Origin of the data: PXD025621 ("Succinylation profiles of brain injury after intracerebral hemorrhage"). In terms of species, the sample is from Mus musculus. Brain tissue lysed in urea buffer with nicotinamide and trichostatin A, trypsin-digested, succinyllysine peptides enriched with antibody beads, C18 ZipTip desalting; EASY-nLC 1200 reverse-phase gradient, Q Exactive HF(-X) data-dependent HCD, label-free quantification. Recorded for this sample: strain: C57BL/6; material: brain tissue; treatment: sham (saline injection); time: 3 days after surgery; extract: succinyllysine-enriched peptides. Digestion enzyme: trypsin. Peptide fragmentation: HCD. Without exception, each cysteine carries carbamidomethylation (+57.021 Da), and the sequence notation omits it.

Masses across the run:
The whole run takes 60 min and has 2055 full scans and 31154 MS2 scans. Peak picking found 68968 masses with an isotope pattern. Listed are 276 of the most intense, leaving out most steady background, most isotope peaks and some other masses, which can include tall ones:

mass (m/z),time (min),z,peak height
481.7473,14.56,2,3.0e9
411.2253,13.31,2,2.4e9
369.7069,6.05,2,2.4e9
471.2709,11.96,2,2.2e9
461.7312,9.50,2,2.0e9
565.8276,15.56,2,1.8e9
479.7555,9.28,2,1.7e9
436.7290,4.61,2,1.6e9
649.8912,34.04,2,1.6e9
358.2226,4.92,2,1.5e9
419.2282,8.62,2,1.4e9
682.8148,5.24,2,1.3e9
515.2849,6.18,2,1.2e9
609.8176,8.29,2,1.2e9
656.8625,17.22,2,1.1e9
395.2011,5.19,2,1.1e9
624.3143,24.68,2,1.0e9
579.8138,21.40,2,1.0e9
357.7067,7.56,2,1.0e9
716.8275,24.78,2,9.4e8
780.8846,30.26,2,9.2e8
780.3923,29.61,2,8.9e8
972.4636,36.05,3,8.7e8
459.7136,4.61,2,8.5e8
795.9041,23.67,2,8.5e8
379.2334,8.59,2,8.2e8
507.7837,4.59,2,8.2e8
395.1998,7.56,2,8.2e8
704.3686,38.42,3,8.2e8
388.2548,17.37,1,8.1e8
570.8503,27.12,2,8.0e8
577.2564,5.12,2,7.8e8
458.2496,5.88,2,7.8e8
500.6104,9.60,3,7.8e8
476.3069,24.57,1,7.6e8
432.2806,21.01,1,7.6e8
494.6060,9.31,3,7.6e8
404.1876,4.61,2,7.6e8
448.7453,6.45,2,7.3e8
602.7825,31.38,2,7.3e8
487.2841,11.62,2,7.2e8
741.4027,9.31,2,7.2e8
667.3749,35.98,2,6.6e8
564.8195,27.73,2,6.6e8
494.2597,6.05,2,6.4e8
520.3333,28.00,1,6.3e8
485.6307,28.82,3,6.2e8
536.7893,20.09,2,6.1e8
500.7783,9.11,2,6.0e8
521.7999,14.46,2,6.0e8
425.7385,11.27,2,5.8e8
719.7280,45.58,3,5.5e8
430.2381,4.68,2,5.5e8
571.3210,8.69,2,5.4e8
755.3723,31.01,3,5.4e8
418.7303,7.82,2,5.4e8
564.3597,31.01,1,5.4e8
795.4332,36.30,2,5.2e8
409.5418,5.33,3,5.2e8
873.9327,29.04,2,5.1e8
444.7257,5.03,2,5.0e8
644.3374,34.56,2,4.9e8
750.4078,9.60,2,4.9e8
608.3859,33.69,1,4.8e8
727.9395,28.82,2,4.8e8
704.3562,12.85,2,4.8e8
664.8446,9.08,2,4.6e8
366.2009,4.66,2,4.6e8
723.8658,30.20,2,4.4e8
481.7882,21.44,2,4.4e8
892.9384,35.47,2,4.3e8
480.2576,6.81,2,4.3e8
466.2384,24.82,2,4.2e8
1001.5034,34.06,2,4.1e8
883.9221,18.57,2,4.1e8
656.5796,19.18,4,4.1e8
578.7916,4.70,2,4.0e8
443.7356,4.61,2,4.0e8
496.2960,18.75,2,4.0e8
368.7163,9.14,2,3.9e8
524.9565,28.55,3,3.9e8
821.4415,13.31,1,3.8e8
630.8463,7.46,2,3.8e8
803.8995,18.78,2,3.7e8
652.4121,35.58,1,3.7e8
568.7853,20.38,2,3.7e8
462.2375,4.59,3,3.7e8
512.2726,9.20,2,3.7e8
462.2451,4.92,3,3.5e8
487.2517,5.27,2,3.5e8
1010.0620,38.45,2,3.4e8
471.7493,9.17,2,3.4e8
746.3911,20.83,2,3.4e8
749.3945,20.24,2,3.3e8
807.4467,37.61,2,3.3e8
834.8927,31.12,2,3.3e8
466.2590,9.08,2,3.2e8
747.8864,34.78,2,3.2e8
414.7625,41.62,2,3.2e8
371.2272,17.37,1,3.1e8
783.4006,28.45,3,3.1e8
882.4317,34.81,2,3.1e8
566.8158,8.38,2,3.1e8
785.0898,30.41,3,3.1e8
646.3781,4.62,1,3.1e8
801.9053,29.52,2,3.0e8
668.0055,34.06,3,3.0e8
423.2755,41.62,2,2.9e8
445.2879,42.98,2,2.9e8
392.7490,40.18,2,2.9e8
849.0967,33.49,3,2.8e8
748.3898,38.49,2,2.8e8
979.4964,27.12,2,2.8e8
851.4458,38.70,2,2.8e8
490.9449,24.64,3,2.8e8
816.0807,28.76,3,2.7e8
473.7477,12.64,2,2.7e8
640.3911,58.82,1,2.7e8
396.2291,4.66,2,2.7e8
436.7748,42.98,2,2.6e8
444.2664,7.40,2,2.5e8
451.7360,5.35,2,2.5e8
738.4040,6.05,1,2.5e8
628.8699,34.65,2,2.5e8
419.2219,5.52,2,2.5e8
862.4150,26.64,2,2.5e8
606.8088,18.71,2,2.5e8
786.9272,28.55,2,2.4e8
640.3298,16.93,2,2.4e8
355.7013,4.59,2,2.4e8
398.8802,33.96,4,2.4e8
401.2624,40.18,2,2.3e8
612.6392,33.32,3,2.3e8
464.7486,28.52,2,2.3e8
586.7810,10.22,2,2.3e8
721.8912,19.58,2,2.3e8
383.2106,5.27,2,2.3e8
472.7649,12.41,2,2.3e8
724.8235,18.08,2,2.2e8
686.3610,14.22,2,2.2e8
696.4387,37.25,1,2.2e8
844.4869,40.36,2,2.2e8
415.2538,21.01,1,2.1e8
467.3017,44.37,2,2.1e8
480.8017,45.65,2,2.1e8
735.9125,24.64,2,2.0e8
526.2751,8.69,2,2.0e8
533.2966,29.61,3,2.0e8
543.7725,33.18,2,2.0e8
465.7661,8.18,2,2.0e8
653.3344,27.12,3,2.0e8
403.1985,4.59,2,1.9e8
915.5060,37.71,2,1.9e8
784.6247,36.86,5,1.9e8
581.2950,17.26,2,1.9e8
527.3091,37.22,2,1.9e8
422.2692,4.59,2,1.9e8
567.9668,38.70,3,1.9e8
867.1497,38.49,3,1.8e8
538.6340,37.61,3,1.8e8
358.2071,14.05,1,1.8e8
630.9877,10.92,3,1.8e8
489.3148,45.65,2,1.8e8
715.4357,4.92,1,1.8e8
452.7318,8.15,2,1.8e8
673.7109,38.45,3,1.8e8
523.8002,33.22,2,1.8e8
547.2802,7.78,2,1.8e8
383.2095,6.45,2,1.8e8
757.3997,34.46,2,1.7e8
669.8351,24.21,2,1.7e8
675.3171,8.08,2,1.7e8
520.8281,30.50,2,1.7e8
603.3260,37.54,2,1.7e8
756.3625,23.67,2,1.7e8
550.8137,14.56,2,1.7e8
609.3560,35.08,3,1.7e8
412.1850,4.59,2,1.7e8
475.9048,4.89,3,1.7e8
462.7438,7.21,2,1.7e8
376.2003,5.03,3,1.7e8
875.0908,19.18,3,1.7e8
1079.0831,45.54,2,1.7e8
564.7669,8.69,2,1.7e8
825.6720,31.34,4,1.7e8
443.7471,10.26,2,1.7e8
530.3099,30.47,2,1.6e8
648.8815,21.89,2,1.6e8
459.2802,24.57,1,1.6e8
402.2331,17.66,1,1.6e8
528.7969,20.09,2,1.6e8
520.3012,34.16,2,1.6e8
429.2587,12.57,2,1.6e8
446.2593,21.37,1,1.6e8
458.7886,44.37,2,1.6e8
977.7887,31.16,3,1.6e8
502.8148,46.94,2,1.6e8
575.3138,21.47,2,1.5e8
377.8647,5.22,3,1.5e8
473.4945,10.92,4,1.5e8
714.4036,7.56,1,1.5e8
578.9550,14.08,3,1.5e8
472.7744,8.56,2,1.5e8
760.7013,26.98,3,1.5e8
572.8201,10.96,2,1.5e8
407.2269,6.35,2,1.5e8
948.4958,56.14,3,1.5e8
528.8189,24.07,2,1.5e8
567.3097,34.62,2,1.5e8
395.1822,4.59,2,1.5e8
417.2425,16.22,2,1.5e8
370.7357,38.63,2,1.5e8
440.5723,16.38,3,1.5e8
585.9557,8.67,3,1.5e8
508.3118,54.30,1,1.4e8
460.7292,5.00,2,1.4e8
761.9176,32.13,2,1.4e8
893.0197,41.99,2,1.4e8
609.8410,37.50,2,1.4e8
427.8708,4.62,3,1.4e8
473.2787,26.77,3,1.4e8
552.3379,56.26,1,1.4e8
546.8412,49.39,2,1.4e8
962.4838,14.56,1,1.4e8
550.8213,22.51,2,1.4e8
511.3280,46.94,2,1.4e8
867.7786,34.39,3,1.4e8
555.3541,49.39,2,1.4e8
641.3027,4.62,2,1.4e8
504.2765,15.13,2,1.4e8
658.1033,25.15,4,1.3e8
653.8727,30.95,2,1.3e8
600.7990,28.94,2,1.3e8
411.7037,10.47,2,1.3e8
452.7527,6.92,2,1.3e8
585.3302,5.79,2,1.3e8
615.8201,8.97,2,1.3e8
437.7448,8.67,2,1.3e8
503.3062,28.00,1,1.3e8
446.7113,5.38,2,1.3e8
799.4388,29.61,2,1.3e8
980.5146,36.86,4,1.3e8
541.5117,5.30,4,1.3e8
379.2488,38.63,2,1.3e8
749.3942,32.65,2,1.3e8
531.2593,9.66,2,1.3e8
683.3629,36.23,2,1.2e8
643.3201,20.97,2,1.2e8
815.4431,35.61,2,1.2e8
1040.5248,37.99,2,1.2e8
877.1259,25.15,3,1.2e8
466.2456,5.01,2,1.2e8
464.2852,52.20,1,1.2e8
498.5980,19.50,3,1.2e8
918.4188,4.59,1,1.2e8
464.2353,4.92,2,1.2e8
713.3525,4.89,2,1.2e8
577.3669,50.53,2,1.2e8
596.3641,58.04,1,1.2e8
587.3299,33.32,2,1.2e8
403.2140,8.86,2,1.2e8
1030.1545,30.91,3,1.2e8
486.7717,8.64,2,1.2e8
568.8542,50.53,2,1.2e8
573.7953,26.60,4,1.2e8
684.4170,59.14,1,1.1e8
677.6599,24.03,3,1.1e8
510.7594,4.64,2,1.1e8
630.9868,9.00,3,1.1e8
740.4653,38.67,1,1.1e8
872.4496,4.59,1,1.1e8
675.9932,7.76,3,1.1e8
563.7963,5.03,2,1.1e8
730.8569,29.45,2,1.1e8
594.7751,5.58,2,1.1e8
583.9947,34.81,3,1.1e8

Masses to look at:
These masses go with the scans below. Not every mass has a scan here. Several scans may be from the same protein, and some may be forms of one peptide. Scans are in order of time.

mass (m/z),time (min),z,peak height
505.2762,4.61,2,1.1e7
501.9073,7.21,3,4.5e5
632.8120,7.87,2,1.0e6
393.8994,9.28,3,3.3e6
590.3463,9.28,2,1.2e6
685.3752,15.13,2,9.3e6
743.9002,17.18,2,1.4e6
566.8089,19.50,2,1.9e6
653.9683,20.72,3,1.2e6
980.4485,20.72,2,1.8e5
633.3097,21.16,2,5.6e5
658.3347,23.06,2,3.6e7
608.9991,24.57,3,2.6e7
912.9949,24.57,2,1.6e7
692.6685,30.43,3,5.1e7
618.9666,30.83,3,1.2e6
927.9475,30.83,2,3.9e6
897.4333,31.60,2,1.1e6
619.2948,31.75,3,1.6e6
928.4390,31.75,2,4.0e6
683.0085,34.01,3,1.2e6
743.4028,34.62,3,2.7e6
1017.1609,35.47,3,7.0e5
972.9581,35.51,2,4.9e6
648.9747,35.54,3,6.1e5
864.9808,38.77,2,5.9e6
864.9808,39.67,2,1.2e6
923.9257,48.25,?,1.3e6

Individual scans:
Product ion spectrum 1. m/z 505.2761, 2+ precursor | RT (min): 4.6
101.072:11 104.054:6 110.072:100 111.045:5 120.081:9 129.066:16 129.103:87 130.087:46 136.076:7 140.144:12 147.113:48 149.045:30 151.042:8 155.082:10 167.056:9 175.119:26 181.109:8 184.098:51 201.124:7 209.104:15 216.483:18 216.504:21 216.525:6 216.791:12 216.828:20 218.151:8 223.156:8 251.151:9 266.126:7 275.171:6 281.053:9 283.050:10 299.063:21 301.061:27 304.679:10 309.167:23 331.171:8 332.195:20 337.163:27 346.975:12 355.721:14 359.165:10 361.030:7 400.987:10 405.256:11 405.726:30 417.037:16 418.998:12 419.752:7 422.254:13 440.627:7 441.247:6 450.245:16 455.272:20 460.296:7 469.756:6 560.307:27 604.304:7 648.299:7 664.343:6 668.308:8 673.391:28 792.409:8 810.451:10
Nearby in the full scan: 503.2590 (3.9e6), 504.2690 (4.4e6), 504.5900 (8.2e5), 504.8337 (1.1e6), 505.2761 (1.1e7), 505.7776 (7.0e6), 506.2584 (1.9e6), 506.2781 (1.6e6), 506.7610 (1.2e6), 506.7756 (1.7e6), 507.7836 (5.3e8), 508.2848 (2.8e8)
Peak annotations:
147.113  y1 +K
218.151  y2 +A
275.171  y3 +G
332.195  y4 +G
560.307  y5 +K[+100.0160]
673.391  y6 +L
810.451  y7 +H
405.726  y7²⁺
441.247  y8²⁺ +A
469.756  y9²⁺ +G
129.066  b2 +AG
337.163  b4 +AH
450.245  b5 +L
792.409  b8 +K[+100.0160]GG
129.103  y1-H2O
130.087  y1-NH3
201.124  y2-NH3
331.171  b6-NH3²⁺
101.072  a2
309.167  a4
422.254  a5
266.126  internal GAH
110.072  imm. H
Candidate peptides:
1) AGAHLK[+100.0160]GGAK - near certain

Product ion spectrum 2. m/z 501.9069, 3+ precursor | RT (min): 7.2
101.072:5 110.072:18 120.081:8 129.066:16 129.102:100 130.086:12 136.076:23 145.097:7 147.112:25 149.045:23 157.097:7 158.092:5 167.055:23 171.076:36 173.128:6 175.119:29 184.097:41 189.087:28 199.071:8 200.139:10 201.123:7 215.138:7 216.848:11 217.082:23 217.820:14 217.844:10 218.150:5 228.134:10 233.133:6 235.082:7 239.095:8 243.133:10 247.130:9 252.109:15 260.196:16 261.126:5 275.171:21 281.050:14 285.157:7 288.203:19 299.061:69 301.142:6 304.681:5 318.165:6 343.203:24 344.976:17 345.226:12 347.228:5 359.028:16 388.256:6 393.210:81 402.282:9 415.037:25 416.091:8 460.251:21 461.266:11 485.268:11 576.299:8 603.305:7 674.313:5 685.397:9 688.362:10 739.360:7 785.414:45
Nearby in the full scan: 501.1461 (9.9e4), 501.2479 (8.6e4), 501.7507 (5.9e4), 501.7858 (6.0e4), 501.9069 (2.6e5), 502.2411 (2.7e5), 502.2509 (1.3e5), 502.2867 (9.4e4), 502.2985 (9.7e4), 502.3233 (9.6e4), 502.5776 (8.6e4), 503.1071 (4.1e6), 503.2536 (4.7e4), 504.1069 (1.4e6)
Peak annotations:
147.112  y1 +K
260.196  y2 +L
347.228  y3 +S
461.266  y4 +N
576.299  y5 +D
739.360  y6 +Y
674.313  y10²⁺
157.097  b2 +GV
130.086  y1-NH3
129.102  a2
110.072  imm. H
136.076  imm. Y
Candidate peptides:
1) GVNHEK[+100.0160]YDNSLK - likely

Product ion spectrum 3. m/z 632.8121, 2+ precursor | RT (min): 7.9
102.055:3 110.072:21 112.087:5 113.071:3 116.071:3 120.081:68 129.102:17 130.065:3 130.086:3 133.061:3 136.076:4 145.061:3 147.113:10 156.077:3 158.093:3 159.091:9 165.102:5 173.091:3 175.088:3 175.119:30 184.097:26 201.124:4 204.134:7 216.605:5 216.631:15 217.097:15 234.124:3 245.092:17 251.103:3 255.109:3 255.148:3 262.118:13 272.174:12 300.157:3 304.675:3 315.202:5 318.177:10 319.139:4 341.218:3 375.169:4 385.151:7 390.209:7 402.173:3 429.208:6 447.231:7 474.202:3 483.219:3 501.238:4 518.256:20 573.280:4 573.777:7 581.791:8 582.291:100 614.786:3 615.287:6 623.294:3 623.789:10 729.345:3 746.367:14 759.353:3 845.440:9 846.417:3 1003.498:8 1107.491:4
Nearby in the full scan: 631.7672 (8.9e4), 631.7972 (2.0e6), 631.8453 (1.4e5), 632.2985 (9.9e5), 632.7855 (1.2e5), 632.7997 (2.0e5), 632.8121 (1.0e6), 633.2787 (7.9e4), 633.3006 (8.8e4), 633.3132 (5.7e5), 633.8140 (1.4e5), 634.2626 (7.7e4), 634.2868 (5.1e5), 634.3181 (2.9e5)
Peak annotations:
147.113  y1 +K
204.134  y2 +G
318.177  y3 +N
518.256  y5 +AE
746.367  y6 +K[+100.0160]
845.440  y7 +V
1003.498  y9 +GT
262.118  b2 +FN
319.139  b3 +G
129.102  y1-H2O
130.086  y1-NH3
429.208  y4-H2O
245.092  b2-NH3
402.173  b4-H2O
234.124  a2
102.055  imm. E
120.081  imm. F
Candidate peptides:
1) FNGTVK[+100.0160]AENGK - near certain

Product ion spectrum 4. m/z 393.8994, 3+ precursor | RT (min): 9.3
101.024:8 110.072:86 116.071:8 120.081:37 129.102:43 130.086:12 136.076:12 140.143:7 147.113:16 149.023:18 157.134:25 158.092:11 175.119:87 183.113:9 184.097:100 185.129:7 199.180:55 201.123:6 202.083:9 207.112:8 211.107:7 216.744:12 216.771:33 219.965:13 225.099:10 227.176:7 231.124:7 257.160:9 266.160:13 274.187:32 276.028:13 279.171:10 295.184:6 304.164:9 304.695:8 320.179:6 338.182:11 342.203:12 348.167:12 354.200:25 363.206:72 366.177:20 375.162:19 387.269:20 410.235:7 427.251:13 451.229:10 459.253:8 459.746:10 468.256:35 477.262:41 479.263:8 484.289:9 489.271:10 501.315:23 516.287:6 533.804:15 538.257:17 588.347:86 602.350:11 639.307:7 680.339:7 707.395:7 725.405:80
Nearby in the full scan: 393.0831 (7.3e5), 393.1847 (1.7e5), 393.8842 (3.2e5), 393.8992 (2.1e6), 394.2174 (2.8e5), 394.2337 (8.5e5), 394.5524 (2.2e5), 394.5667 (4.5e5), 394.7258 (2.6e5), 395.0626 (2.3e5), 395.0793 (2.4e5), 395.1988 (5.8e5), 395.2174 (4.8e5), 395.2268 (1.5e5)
Peak annotations:
175.119  y1 +R
274.187  y2 +V
387.269  y3 +I
501.315  y4 +N
588.347  y5 +S
725.405  y6 +H
363.206  y6²⁺
477.262  y7²⁺ +K[+100.0160]
533.804  y8²⁺ +L
227.176  b2 +LL
158.092  y1-NH3
257.160  y2-NH3
484.289  y4-NH3
707.395  y6-H2O
354.200  y6-H2O²⁺
468.256  y7-H2O²⁺
199.180  a2
202.083  internal SN
225.099  internal HS
338.182  internal K[+100.0160]H-CO
342.203  internal LK[+100.0160]
366.177  internal K[+100.0160]H
479.263  internal LK[+100.0160]H
110.072  imm. H
Candidate peptides:
1) LLK[+100.0160]HSNIVR - near certain

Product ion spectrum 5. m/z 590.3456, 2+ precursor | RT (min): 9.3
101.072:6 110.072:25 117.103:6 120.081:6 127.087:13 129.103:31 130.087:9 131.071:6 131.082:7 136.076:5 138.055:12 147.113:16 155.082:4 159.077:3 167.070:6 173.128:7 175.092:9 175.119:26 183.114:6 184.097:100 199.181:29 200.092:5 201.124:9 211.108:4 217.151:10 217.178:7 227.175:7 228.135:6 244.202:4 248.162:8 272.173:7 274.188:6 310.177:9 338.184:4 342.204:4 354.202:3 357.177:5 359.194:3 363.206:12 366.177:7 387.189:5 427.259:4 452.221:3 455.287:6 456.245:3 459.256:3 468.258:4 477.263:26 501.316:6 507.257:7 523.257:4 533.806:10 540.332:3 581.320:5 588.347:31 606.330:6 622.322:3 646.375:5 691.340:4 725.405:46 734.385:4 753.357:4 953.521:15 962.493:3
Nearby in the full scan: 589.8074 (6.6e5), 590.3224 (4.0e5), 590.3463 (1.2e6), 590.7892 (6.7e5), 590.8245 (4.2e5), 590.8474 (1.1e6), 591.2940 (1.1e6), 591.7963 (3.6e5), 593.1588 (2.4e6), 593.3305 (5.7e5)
Same neutral mass as scan 4, at another charge and at about the same time. Recurring here: that scan's y1, y2, y4, y5, y6, y6²⁺, y7²⁺ and y8²⁺.
Peak annotations:
175.119  y1 +R
274.188  y2 +V
501.316  y4 +NI
588.347  y5 +S
725.405  y6 +H
363.206  y6²⁺
953.521  y7 +K[+100.0160]
477.263  y7²⁺
533.806  y8²⁺ +L
227.175  b2 +LL
455.287  b3 +K[+100.0160]
354.202  y6-H2O²⁺
468.258  y7-H2O²⁺
199.181  a2
110.072  imm. H
Candidate peptides:
1) LLK[+100.0160]HSNIVR - near certain

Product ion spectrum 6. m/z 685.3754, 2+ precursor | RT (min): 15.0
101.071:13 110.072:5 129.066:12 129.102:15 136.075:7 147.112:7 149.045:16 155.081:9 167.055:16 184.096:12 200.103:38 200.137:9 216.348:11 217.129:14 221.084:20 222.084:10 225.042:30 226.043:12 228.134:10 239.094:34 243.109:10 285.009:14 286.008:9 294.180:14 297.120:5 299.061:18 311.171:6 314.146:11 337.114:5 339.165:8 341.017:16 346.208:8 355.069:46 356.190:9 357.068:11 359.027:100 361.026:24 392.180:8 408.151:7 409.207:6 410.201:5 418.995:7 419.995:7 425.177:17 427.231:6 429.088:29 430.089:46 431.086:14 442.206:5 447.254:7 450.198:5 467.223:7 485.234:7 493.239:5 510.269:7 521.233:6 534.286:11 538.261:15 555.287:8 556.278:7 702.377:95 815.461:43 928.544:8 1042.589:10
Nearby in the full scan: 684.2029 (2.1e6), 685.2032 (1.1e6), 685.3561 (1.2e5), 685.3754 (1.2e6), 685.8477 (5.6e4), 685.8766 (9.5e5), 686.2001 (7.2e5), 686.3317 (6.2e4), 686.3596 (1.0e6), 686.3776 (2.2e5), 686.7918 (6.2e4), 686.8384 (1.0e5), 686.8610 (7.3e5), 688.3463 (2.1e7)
Peak annotations:
147.112  y1 +K
346.208  y4 +GAA
447.254  y5 +T
534.286  y6 +S
702.377  y8 +PA
815.461  y9 +I
928.544  y10 +I
1042.589  y11 +N
129.066  b2 +GA
200.103  b3 +A
442.206  b5 +QN
555.287  b6 +I
129.102  y1-H2O
200.137  y2-H2O
425.177  b5-NH3
538.261  b6-NH3
101.071  a2
314.146  internal AQN
356.190  internal QNI
427.231  internal AQNI
485.234  internal PASTGA
Candidate peptides:
1) GAAQNIIPASTGAAK - near certain

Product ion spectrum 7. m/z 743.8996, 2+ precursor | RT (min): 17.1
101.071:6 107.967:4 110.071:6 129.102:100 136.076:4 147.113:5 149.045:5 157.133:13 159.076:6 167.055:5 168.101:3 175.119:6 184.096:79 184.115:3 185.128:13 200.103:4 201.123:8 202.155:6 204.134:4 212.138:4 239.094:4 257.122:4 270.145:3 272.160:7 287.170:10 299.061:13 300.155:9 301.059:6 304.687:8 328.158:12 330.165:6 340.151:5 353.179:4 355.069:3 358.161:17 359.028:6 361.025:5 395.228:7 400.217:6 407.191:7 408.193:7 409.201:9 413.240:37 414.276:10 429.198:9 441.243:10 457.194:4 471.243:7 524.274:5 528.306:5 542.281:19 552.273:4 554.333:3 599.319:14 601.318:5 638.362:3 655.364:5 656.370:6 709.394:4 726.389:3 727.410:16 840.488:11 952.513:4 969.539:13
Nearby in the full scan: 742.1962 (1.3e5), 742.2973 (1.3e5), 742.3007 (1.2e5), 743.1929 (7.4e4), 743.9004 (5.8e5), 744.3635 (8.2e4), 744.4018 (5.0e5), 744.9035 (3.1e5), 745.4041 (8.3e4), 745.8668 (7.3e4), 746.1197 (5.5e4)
Peak annotations: nothing assigned
Candidate peptides: no peptide assigned

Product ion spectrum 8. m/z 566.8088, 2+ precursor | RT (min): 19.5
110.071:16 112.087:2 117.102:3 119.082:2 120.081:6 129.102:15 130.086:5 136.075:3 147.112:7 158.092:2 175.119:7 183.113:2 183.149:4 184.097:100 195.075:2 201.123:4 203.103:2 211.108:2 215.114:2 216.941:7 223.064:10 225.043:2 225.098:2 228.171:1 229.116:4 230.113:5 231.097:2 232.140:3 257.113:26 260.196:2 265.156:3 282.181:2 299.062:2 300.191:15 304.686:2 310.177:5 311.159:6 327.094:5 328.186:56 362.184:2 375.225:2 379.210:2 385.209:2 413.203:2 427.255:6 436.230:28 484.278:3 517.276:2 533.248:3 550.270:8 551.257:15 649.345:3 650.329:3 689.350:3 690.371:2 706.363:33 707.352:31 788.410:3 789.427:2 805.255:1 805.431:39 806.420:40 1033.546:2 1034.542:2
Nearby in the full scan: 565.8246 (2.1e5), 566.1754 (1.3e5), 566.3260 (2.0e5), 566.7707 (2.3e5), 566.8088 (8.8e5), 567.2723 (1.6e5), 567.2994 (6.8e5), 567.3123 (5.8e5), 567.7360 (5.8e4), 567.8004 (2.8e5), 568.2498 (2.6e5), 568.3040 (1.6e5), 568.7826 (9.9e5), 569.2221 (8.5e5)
Peak annotations:
175.119  y1 +R
232.140  y2 +G
379.210  y3 +F
436.230  y4 +G
550.270  y5 +N
649.345  y6 +V
706.363  y7 +G
805.431  y8 +V
1033.546  y9 +K[+100.0160]
517.276  y9²⁺
328.186  b2 +VK[+100.0160]
427.255  b3 +V
484.278  b4 +G
158.092  y1-NH3
215.114  y2-NH3
362.184  y3-NH3
533.248  y5-NH3
788.410  y8-NH3
310.177  b2-H2O
311.159  b2-NH3
300.191  a2
385.209  internal K[+100.0160]VG
112.087  imm. R-NH3
120.081  imm. F
1034.542  y9 13C
Candidate peptides:
1) VK[+100.0160]VGVNGFGR - near certain

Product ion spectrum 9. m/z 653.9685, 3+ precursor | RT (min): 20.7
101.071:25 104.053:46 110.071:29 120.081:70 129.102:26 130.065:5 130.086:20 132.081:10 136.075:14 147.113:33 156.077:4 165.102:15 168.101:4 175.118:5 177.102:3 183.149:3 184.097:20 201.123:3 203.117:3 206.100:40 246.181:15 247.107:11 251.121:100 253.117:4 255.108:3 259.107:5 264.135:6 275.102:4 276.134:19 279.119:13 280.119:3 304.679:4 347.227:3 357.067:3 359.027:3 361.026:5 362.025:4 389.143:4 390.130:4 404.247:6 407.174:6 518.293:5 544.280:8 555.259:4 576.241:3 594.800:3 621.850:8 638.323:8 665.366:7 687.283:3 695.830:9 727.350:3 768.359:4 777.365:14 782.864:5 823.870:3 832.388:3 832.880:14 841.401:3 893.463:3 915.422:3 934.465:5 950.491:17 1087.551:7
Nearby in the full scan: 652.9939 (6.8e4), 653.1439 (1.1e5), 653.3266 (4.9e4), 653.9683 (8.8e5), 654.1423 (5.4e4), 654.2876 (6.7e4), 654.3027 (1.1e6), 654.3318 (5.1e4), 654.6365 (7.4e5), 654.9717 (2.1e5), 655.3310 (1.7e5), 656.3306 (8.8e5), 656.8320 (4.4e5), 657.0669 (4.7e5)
Peak annotations:
147.113  y1 +K
246.181  y2 +V
347.227  y3 +T
404.247  y4 +G
518.293  y5 +N
665.366  y6 +F
893.463  y7 +K[+100.0160]
950.491  y8 +G
1087.551  y9 +H
544.280  y9²⁺
594.800  y10²⁺ +T
638.323  y11²⁺ +S
695.830  y12²⁺ +D
777.365  y13²⁺ +Y
841.401  y14²⁺ +Q
279.119  b2 +MF
407.174  b3 +Q
129.102  y1-H2O
130.086  y1-NH3
768.359  y13-H2O²⁺
832.388  y14-H2O²⁺
832.880  y14-NH3²⁺
251.121  a2
201.123  internal TV
276.134  internal FQ
101.071  imm. Q
104.053  imm. M
110.071  imm. H
120.081  imm. F
136.075  imm. Y
Candidate peptides:
1) MFQYDSTHGK[+100.0160]FNGTVK - very likely

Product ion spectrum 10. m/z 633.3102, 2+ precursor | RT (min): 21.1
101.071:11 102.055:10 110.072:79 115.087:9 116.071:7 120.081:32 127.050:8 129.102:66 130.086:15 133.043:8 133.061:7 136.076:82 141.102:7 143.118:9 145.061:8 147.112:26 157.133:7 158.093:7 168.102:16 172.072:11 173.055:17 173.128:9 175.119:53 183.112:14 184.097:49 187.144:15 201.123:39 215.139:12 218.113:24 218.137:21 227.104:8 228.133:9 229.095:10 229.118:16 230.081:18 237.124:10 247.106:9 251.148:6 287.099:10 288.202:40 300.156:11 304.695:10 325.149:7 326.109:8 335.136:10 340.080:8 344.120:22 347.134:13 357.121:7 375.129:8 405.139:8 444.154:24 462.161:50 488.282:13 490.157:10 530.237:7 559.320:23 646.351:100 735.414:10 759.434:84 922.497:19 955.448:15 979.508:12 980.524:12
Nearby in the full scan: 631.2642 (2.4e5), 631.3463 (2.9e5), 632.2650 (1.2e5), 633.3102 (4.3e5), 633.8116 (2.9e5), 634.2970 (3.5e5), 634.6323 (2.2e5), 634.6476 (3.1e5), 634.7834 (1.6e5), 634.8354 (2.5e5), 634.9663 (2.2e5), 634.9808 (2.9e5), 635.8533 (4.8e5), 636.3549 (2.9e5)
Peak annotations:
175.119  y1 +R
288.202  y2 +L
488.282  y4 +AE
559.320  y5 +A
646.351  y6 +S
759.434  y7 +I
922.497  y8 +Y
173.055  b2 +DG
287.099  b3 +N
344.120  b4 +G
158.093  y1-NH3
326.109  b4-H2O
490.157  b5-NH3
145.061  a2
229.095  internal GNG
335.136  internal NGY
102.055  imm. E
136.076  imm. Y
Candidate peptides:
1) DGNGYISAAELR - near certain

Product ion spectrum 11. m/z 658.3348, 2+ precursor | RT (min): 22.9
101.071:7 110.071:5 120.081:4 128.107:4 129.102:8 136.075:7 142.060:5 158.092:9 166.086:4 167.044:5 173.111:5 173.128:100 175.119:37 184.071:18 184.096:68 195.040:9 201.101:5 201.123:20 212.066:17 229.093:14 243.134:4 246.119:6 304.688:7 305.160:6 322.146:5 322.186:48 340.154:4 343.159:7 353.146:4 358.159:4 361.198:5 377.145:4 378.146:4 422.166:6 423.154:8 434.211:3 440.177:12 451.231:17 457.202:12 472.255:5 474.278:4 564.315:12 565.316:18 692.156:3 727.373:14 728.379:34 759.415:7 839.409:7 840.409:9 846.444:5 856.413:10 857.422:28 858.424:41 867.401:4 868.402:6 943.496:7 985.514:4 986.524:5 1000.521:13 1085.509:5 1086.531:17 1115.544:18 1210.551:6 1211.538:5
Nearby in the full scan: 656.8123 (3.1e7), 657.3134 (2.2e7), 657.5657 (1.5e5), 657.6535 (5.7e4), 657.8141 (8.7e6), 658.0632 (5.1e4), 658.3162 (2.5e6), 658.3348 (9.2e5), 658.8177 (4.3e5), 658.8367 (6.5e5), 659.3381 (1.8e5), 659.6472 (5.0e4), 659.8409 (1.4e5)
Peak annotations:
175.119  y1 +R
361.198  y2 +W
474.278  y3 +L
759.415  y5 +GK[+100.0160]
846.444  y6 +S
943.496  y7 +P
472.255  y7²⁺
1000.521  y8 +G
1115.544  y9 +D
201.123  b2 +TV
158.092  y1-NH3
173.128  a2
Candidate peptides:
1) TVDGPSGK[+100.0160]LWR - near certain

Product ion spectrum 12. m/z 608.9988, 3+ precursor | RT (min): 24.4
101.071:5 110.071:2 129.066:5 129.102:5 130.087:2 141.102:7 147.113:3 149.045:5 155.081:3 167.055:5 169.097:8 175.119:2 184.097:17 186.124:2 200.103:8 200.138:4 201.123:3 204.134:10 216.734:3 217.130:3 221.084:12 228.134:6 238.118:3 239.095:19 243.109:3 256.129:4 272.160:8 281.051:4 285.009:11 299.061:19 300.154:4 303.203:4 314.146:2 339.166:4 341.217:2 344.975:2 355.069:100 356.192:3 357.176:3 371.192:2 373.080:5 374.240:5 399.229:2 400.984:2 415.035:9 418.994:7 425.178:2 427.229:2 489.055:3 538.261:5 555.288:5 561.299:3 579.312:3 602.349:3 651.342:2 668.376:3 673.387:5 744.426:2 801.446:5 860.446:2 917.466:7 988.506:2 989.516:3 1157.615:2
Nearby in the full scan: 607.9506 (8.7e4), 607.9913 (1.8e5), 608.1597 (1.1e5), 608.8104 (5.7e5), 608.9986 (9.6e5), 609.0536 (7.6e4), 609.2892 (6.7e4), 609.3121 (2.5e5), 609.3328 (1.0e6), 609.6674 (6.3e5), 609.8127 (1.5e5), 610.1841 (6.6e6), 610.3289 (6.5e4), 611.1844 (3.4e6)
Relative to scan 6, the neutral mass is about 455.24 Da heavier. Recurring here: scan 6's b2, b3, b6 and y1. Shifted by that mass: scan 6's y4 to 801.446 (y8 here), y8 to 1157.615 (y12 here).
Peak annotations:
147.113  y1 +K
204.134  y2 +G
303.203  y3 +V
374.240  y4 +A
602.349  y5 +K[+100.0160]
673.387  y6 +A
744.426  y7 +A
801.446  y8 +G
1157.615  y12
579.312  y12²⁺
129.066  b2 +GA
200.103  b3 +A
555.288  b6 +QNI
668.376  b7 +I
129.102  y1-H2O
130.087  y1-NH3
186.124  y2-H2O
425.178  b5-NH3
538.261  b6-NH3
651.342  b7-NH3
101.071  a2
228.134  internal AVG
238.118  internal PAS-H2O
256.129  internal PAS
314.146  internal AQN
341.217  internal NII
356.192  internal QNI
357.176  internal PAST
371.192  internal AAK[+100.0160]
427.229  internal AQNI
Candidate peptides:
1) GAAQNIIPASTGAAK[+100.0160]AVGK - near certain

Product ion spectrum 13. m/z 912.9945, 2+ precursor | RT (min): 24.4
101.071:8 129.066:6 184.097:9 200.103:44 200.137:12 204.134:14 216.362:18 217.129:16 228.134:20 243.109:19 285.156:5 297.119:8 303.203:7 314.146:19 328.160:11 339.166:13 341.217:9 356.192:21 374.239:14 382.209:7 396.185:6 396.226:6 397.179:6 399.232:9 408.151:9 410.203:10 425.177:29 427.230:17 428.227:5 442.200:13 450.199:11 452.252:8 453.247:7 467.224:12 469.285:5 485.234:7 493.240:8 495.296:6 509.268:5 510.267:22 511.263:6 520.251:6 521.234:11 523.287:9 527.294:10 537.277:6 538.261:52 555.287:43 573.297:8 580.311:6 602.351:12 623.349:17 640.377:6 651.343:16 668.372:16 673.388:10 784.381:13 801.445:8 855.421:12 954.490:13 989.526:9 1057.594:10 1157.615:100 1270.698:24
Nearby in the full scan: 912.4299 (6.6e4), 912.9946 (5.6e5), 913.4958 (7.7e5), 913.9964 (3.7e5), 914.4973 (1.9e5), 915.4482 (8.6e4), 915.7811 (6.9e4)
The same neutral mass as scan 12, at another charge and at about the same time. Shared peaks include scan 12's b7, y2, y3, y4, y5, y6, y8 and y12.
Peak annotations:
204.134  y2 +GK
303.203  y3 +V
374.239  y4 +A
602.351  y5 +K[+100.0160]
673.388  y6 +A
801.445  y8 +GA
989.526  y10 +ST
1157.615  y12 +PA
1270.698  y13 +I
129.066  b2 +GA
200.103  b3 +A
328.160  b4 +Q
442.200  b5 +N
555.287  b6 +I
668.372  b7 +I
425.177  b5-NH3
537.277  b6-H2O
538.261  b6-NH3
651.343  b7-NH3
101.071  a2
527.294  a6
640.377  a7
200.137  internal NI-CO
228.134  internal NI
243.109  internal QN
314.146  internal AQN
341.217  internal NII
356.192  internal QNI
427.230  internal AQNI
485.234  internal PASTGA
Candidate peptides:
1) GAAQNIIPASTGAAK[+100.0160]AVGK - near certain

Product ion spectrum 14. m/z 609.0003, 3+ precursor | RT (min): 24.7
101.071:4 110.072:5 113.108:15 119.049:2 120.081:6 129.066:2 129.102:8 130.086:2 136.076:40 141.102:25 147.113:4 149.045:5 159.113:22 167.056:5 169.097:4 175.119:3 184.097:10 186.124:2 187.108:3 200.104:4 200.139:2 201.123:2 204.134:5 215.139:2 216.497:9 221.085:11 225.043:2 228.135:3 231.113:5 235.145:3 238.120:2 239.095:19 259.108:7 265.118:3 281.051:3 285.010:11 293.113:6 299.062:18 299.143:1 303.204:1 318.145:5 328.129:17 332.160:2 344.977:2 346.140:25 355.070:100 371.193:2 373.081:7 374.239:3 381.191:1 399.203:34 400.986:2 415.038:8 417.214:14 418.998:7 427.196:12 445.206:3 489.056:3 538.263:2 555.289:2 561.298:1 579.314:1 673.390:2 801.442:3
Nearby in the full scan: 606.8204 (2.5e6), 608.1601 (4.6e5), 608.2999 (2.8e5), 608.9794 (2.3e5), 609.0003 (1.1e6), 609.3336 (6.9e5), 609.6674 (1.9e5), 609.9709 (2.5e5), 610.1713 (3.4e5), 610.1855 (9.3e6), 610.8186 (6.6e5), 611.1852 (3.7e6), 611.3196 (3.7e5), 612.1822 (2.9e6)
The same precursor as scan 12 and at about the same time. Recurring here: that scan's b6, y1, y2, y3, y4, y6, y8 and y12²⁺.
Peak annotations:
147.113  y1 +K
204.134  y2 +G
303.204  y3 +V
374.239  y4 +A
673.390  y6 +AK[+100.0160]
801.442  y8 +GA
579.314  y12²⁺
129.066  b2 +GA
200.104  b3 +A
555.289  b6 +QNI
129.102  y1-H2O
130.086  y1-NH3
186.124  y2-H2O
187.108  y2-NH3
538.263  b6-NH3
101.071  a2
Candidate peptides:
1) GAAQNIIPASTGAAK[+100.0160]AVGK - very likely

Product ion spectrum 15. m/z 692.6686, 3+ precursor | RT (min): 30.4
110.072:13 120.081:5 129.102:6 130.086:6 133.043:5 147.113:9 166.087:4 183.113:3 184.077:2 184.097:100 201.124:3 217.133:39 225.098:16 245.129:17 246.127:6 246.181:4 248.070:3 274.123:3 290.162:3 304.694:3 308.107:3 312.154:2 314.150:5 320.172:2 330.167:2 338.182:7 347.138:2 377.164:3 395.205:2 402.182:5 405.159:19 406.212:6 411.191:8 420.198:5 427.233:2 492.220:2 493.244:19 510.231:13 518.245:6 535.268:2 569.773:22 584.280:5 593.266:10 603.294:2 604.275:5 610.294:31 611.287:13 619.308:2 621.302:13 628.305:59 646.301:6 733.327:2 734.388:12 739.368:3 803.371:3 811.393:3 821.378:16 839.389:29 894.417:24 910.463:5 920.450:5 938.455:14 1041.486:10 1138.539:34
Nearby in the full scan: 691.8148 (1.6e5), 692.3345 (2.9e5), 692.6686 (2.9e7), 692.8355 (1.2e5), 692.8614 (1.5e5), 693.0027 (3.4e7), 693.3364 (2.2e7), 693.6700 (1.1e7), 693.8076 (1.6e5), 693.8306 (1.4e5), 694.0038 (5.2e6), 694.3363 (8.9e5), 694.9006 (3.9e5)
Peak annotations: nothing assigned
Candidate peptides: no peptide assigned

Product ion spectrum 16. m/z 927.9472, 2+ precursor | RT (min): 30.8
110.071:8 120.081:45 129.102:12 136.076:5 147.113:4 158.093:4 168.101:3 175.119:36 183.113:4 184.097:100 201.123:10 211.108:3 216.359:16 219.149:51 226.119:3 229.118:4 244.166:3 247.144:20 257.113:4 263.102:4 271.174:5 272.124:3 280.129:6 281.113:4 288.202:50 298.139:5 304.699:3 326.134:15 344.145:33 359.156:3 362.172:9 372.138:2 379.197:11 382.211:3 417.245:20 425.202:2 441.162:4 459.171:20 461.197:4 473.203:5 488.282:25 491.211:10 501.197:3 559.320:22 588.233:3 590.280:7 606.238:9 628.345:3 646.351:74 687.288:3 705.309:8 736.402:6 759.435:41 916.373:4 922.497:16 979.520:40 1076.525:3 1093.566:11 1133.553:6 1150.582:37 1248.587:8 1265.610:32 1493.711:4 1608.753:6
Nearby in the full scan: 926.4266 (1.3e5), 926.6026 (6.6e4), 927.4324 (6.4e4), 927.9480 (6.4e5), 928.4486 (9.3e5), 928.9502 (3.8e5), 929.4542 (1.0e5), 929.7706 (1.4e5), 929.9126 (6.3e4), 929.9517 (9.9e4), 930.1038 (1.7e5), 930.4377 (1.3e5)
Compared with scan 10, the neutral mass is about 589.27 Da heavier. Shared peaks include that scan's y1, y2, y4, y5, y6, y7 and y8.
Peak annotations:
175.119  y1 +R
288.202  y2 +L
417.245  y3 +E
488.282  y4 +A
559.320  y5 +A
646.351  y6 +S
759.435  y7 +I
922.497  y8 +Y
979.520  y9 +G
1093.566  y10 +N
1150.582  y11 +G
1265.610  y12 +D
1493.711  y13 +K[+100.0160]
1608.753  y14 +D
247.144  b2 +VF
362.172  b3 +D
590.280  b4 +K[+100.0160]
705.309  b5 +D
158.093  y1-NH3
271.174  y2-NH3
628.345  y6-H2O
1133.553  y11-NH3
1248.587  y12-NH3
916.373  b8-NH3
219.149  a2
183.113  internal IS-H2O
201.123  internal IS
263.102  internal FD
272.124  internal AAE
344.145  internal DK[+100.0160]
359.156  internal SAAE
459.171  internal DK[+100.0160]D
491.211  internal FDK[+100.0160]
606.238  internal FDK[+100.0160]D
120.081  imm. F
136.076  imm. Y
Candidate peptides:
1) VFDK[+100.0160]DGNGYISAAELR - near certain

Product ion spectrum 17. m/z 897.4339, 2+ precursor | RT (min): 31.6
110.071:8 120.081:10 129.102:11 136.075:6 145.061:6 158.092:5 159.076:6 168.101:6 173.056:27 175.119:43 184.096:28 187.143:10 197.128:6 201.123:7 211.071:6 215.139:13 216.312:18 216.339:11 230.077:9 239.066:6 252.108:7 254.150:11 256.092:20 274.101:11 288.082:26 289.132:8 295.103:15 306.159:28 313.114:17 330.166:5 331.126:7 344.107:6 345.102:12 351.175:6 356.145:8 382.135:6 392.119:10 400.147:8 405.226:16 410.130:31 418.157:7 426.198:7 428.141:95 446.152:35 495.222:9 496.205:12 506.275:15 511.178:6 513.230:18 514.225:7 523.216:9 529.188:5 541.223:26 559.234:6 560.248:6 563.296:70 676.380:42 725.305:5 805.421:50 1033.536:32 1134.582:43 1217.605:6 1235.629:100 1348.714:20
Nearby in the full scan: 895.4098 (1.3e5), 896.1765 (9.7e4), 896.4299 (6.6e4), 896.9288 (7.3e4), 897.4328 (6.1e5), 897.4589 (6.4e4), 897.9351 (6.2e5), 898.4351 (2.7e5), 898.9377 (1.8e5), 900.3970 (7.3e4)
Peak annotations:
175.119  y1 +R
306.159  y2 +M
405.226  y3 +V
506.275  y4 +T
563.296  y5 +G
676.380  y6 +L
805.421  y7 +E
1033.536  y8 +K[+100.0160]
1134.582  y9 +T
1235.629  y10 +T
1348.714  y11 +I
173.056  b2 +DG
288.082  b3 +D
345.102  b4 +G
446.152  b5 +T
559.234  b6 +I
495.222  b9²⁺ +TTK[+100.0160]
158.092  y1-NH3
289.132  y2-NH3
428.141  b5-H2O
541.223  b6-H2O
145.061  a2
418.157  a5
159.076  internal GT
187.143  internal TI-CO
197.128  internal TI-H2O
201.123  internal TV
215.139  internal TI
230.077  internal GDG
256.092  internal DGT-H2O
274.101  internal DGT
330.166  internal TK[+100.0160]
331.126  internal GDGT
Candidate peptides:
1) DGDGTITTK[+100.0160]ELGTVMR - near certain

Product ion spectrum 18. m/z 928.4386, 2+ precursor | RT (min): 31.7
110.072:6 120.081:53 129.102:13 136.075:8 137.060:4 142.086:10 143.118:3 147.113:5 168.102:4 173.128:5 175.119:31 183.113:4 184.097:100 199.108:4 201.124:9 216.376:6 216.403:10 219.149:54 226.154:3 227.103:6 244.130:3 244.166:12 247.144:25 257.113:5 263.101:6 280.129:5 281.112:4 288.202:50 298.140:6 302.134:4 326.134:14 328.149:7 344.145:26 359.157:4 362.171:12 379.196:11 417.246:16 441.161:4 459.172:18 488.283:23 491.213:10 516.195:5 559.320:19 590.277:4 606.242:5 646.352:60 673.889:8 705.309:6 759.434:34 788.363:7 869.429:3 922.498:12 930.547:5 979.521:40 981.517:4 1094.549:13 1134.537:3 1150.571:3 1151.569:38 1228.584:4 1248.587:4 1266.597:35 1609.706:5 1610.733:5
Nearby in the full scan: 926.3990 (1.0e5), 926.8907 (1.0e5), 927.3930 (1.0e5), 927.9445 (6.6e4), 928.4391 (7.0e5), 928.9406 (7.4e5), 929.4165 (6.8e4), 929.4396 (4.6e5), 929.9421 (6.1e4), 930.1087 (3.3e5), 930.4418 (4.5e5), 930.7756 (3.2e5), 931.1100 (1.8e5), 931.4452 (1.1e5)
Relative to scan 16, this peptide measures about 0.98 Da heavier. The peaks in common include that scan's y2, y3, y4, y5, y6, y7, y8 and y9. Moved by the same mass: that scan's y10 to 1094.549, y11 to 1151.569, y12 to 1266.597.
Peak annotations:
175.119  y1 +R
288.202  y2 +L
417.246  y3 +E
488.283  y4 +A
559.320  y5 +A
646.352  y6 +S
759.434  y7 +I
922.498  y8 +Y
979.521  y9 +G
1094.549  y10 +N[+0.9840]
1151.569  y11 +G
1266.597  y12 +D
247.144  b2 +VF
362.171  b3 +D
590.277  b4 +K[+100.0160]
705.309  b5 +D
1134.537  y11-NH3
1248.587  y12-H2O
219.149  a2
173.128  internal IS-CO
183.113  internal IS-H2O
201.124  internal IS
263.101  internal FD
344.145  internal DK[+100.0160]
359.157  internal SAAE
459.172  internal DK[+100.0160]D
491.213  internal FDK[+100.0160]
516.195  internal DK[+100.0160]DG
606.242  internal FDK[+100.0160]D
120.081  imm. F
136.075  imm. Y
Candidate peptides:
1) VFDK[+100.0160]DGN[+0.9840]GYISAAELR - very likely

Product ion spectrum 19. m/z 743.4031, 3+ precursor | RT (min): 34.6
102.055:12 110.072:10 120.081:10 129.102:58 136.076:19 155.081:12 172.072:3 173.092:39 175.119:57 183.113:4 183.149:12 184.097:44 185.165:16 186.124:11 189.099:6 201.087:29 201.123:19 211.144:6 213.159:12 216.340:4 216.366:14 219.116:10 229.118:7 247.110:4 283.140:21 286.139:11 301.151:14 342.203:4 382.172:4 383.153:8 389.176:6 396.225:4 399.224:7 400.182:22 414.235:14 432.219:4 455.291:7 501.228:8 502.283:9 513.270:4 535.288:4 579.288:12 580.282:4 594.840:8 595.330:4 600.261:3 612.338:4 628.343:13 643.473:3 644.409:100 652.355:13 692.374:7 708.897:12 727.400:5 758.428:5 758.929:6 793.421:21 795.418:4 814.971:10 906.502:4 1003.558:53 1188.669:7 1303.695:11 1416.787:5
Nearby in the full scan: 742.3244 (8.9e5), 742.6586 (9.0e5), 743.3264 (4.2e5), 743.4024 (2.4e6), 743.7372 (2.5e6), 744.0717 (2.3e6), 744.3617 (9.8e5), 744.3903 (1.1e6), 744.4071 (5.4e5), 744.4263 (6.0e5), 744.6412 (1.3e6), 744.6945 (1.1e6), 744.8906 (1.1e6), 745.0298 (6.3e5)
Peak annotations:
175.119  y1 +R
432.219  y3 +QE
579.288  y4 +F
692.374  y5 +I
793.421  y6 +T
906.502  y7 +I
1003.558  y8 +P
502.283  y8²⁺
1188.669  y10 +GK
594.840  y10²⁺
1303.695  y11 +N[+0.9840]
652.355  y11²⁺
1416.787  y12 +I
708.897  y12²⁺
758.428  y13²⁺ +V
814.971  y14²⁺ +L
201.087  b2 +AE
600.261  b5 +NGK[+100.0160]
173.092  a2
286.139  internal IN[+0.9840]G
301.151  internal N[+0.9840]GK
399.224  internal GK[+100.0160]L
400.182  internal NGK[+100.0160]
414.235  internal IN[+0.9840]GK
513.270  internal NGK[+100.0160]L
102.055  imm. E
120.081  imm. F
758.929  y13²⁺ 13C
Candidate peptides:
1) AENGK[+100.0160]LVIN[+0.9840]GKPITIFQER - very likely

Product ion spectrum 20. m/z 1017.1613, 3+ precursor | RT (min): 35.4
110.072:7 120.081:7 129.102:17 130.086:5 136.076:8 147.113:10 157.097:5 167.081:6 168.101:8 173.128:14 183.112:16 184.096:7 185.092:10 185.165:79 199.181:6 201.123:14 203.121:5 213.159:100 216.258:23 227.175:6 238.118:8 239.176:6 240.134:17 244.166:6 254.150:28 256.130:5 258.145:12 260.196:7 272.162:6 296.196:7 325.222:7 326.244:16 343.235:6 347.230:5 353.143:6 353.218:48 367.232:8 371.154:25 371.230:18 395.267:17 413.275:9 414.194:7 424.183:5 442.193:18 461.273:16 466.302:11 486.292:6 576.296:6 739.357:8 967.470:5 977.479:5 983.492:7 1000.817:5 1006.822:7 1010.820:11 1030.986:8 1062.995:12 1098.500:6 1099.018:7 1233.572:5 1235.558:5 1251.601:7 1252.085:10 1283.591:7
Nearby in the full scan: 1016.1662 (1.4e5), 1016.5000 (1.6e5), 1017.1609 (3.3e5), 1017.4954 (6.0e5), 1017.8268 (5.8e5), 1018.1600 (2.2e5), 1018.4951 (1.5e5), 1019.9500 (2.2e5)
Peak annotations:
147.113  y1 +K
260.196  y2 +L
347.230  y3 +S
461.273  y4 +N
576.296  y5 +D
739.357  y6 +Y
967.470  y7 +K[+100.0160]
1233.572  y9 +HE
1062.995  y17²⁺
1098.500  y18²⁺ +A
1283.591  y22²⁺
213.159  b2 +VI
326.244  b3 +I
413.275  b4 +S
977.479  b19²⁺
129.102  y1-H2O
130.086  y1-NH3
1030.986  y17-CH4SO²⁺
395.267  b4-H2O
466.302  b5-H2O
185.165  a2
157.097  internal GV
167.081  internal PS-H2O
173.128  internal IS-CO
183.112  internal IS-H2O
185.092  internal PS
199.181  internal II-CO
201.123  internal IS
227.175  internal II
238.118  internal SAP-H2O
254.150  internal ISA-H2O
256.130  internal SAP
272.162  internal ISA
371.154  internal PSAD
442.193  internal PSADA
110.072  imm. H
120.081  imm. F
136.076  imm. Y
Candidate peptides:
1) VIISAPSADAPMFVM[+15.9949]GVNHEK[+100.0160]YDNSLK - likely
2) VIISAPSADAPM[+15.9949]FVMGVNHEK[+100.0160]YDNSLK - long shot

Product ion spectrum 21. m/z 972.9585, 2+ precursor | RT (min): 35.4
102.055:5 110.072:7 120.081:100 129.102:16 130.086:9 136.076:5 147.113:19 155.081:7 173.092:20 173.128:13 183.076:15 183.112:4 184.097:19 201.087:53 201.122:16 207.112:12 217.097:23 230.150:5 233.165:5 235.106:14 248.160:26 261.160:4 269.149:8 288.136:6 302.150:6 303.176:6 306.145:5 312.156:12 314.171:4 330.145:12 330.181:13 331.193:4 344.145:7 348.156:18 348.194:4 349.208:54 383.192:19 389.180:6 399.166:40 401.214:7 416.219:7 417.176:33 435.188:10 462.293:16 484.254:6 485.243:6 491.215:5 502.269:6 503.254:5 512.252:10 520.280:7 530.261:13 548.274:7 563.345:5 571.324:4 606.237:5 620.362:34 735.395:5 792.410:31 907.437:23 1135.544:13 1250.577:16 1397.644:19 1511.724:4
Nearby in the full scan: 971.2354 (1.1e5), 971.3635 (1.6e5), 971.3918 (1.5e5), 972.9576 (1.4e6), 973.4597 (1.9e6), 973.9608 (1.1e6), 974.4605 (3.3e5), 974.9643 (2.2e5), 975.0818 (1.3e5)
Peak annotations:
147.113  y1 +K
248.160  y2 +T
349.208  y3 +T
462.293  y4 +I
563.345  y5 +T
620.362  y6 +G
735.395  y7 +D
792.410  y8 +G
907.437  y9 +D
1135.544  y10 +K[+100.0160]
1250.577  y11 +D
1397.644  y12 +F
201.087  b2 +EA
348.156  b3 +F
435.188  b4 +S
548.274  b5 +L
129.102  y1-H2O
130.086  y1-NH3
230.150  y2-H2O
183.076  b2-H2O
330.145  b3-H2O
417.176  b4-H2O
530.261  b5-H2O
102.055  a1
173.092  a2
520.280  a5
173.128  internal SL-CO
183.112  internal SL-H2O
201.122  internal SL
207.112  internal FS-CO
217.097  internal FS-H2O
233.165  internal LF-CO
235.106  internal FS
261.160  internal LF
288.136  internal AFS-H2O
306.145  internal AFS
330.181  internal FSL-H2O
344.145  internal DK[+100.0160]
348.194  internal FSL
491.215  internal FDK[+100.0160]
606.237  internal FDK[+100.0160]D
120.081  imm. F
Candidate peptides:
1) EAFSLFDK[+100.0160]DGDGTITTK - near certain

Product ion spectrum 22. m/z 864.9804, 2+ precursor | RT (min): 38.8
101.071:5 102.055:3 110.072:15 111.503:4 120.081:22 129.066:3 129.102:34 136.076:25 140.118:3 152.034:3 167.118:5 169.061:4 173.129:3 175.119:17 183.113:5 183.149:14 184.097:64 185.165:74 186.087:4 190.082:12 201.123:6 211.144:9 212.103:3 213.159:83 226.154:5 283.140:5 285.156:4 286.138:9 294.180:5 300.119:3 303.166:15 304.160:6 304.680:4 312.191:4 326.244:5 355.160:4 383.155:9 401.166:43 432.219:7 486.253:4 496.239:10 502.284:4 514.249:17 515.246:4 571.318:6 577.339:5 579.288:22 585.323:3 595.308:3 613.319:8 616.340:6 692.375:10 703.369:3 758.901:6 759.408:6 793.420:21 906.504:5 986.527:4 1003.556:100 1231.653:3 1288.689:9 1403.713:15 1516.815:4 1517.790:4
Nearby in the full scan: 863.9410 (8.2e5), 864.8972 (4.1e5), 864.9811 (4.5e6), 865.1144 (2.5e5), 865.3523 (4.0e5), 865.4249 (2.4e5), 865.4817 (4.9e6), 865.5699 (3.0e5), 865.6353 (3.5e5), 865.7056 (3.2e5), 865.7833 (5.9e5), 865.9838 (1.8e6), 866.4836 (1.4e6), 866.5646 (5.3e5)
Against scan 19, the neutral mass is about 499.24 Da lighter. Recurring here: that scan's y1, y3, y4, y5, y6, y7, y8 and y8²⁺.
Peak annotations:
175.119  y1 +R
304.160  y2 +E
432.219  y3 +Q
579.288  y4 +F
692.375  y5 +I
793.420  y6 +T
906.504  y7 +I
1003.556  y8 +P
502.284  y8²⁺
616.340  y9²⁺ +K[+100.0160]
1288.689  y10 +G
1403.713  y11 +N[+0.9840]
758.901  y12²⁺ +I
213.159  b2 +LV
326.244  b3 +I
986.527  y8-NH3
185.165  a2
183.149  internal PI-CO
211.144  internal PI
286.138  internal GK[+100.0160]
294.180  internal PIT-H2O
312.191  internal PIT
401.166  internal N[+0.9840]GK[+100.0160]
514.249  internal IN[+0.9840]GK[+100.0160]
101.071  imm. Q
102.055  imm. E
120.081  imm. F
759.408  y12²⁺ 13C
Candidate peptides:
1) LVIN[+0.9840]GK[+100.0160]PITIFQER - very likely

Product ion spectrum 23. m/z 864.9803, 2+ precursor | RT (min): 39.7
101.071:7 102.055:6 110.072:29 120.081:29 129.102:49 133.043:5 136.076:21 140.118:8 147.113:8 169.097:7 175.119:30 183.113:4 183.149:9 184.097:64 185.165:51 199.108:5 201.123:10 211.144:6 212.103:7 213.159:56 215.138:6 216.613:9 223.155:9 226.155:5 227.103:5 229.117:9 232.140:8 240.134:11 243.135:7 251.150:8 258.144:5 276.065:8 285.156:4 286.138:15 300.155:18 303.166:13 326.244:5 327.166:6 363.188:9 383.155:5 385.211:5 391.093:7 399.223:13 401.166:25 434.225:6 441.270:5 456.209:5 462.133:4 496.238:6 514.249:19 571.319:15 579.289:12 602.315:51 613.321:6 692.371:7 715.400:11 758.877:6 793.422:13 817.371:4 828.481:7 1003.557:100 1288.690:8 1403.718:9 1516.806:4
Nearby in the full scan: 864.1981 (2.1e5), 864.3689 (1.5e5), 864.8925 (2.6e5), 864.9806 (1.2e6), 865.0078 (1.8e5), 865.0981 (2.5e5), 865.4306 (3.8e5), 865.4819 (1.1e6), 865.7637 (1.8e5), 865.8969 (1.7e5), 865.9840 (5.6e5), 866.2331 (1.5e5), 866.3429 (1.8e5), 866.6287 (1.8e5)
Same precursor as scan 22. Recurring here: scan 22's b3, y1, y4, y5, y6, y8, y10 and y11.
Peak annotations:
175.119  y1 +R
579.289  y4 +FQE
692.371  y5 +I
793.422  y6 +T
1003.557  y8 +PI
1288.690  y10 +GK[+100.0160]
1403.718  y11 +N[+0.9840]
1516.806  y12 +I
213.159  b2 +LV
326.244  b3 +I
441.270  b4 +N[+0.9840]
185.165  a2
286.138  internal IN[+0.9840]G
385.211  internal VIN[+0.9840]G
401.166  internal N[+0.9840]GK[+100.0160]
514.249  internal IN[+0.9840]GK[+100.0160]
101.071  imm. Q
102.055  imm. E
120.081  imm. F
Candidate peptides:
1) LVIN[+0.9840]GK[+100.0160]PITIFQER - very likely

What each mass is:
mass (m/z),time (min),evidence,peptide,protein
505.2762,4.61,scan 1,AGAHLK[+100.0160]GGAK,Gapdh
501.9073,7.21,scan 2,GVNHEK[+100.0160]YDNSLK (uncertain),"Gapdh, if the peptide is right"
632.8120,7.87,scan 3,FNGTVK[+100.0160]AENGK,Gapdh
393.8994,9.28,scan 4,LLK[+100.0160]HSNIVR,Camk2b
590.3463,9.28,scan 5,LLK[+100.0160]HSNIVR,Camk2b
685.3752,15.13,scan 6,GAAQNIIPASTGAAK,Gapdh
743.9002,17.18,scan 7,unassigned,-
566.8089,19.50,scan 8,VK[+100.0160]VGVNGFGR,Gapdh
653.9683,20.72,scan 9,MFQYDSTHGK[+100.0160]FNGTVK,Gapdh
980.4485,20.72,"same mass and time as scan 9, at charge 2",MFQYDSTHGK[+100.0160]FNGTVK,Gapdh
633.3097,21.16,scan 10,DGNGYISAAELR,Calm1
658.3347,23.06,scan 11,TVDGPSGK[+100.0160]LWR,Gapdh
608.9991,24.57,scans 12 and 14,GAAQNIIPASTGAAK[+100.0160]AVGK,Gapdh
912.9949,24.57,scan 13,GAAQNIIPASTGAAK[+100.0160]AVGK,Gapdh
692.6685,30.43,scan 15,unassigned,-
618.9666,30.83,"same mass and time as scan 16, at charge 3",VFDK[+100.0160]DGNGYISAAELR,Calm1
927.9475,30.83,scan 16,VFDK[+100.0160]DGNGYISAAELR,Calm1
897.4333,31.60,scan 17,DGDGTITTK[+100.0160]ELGTVMR,Calm1
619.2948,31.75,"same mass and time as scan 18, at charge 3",VFDK[+100.0160]DGN[+0.9840]GYISAAELR,Calm1
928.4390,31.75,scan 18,VFDK[+100.0160]DGN[+0.9840]GYISAAELR,Calm1
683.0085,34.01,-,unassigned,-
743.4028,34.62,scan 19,AENGK[+100.0160]LVIN[+0.9840]GKPITIFQER,Gapdh
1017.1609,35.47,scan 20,VIISAPSADAPMFVM[+15.9949]GVNHEK[+100.0160]YDNSLK (site uncertain),Gapdh
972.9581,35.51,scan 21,EAFSLFDK[+100.0160]DGDGTITTK,Calm1
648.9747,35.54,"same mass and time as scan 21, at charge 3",EAFSLFDK[+100.0160]DGDGTITTK,Calm1
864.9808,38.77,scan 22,LVIN[+0.9840]GK[+100.0160]PITIFQER,Gapdh
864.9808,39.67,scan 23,LVIN[+0.9840]GK[+100.0160]PITIFQER,Gapdh
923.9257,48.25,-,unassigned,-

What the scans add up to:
- Scans 1, 3, 6, 8, 9, 11, 12, 13, 14, 19, 20, 22 and 23: 10 peptides of Glyceraldehyde-3-phosphate dehydrogenase (Gapdh, P16858). These scans cover residues 2-11, 44-78, 106-115, 117-143, 185-195 and 199-217 of its 333 residues. Scan 2 may belong here too.
- Scans 10, 16, 17, 18 and 21: 4 peptides of Calmodulin-1 (Calm1, P0DP26). These scans cover residues 15-38 and 92-107 of its 149 residues.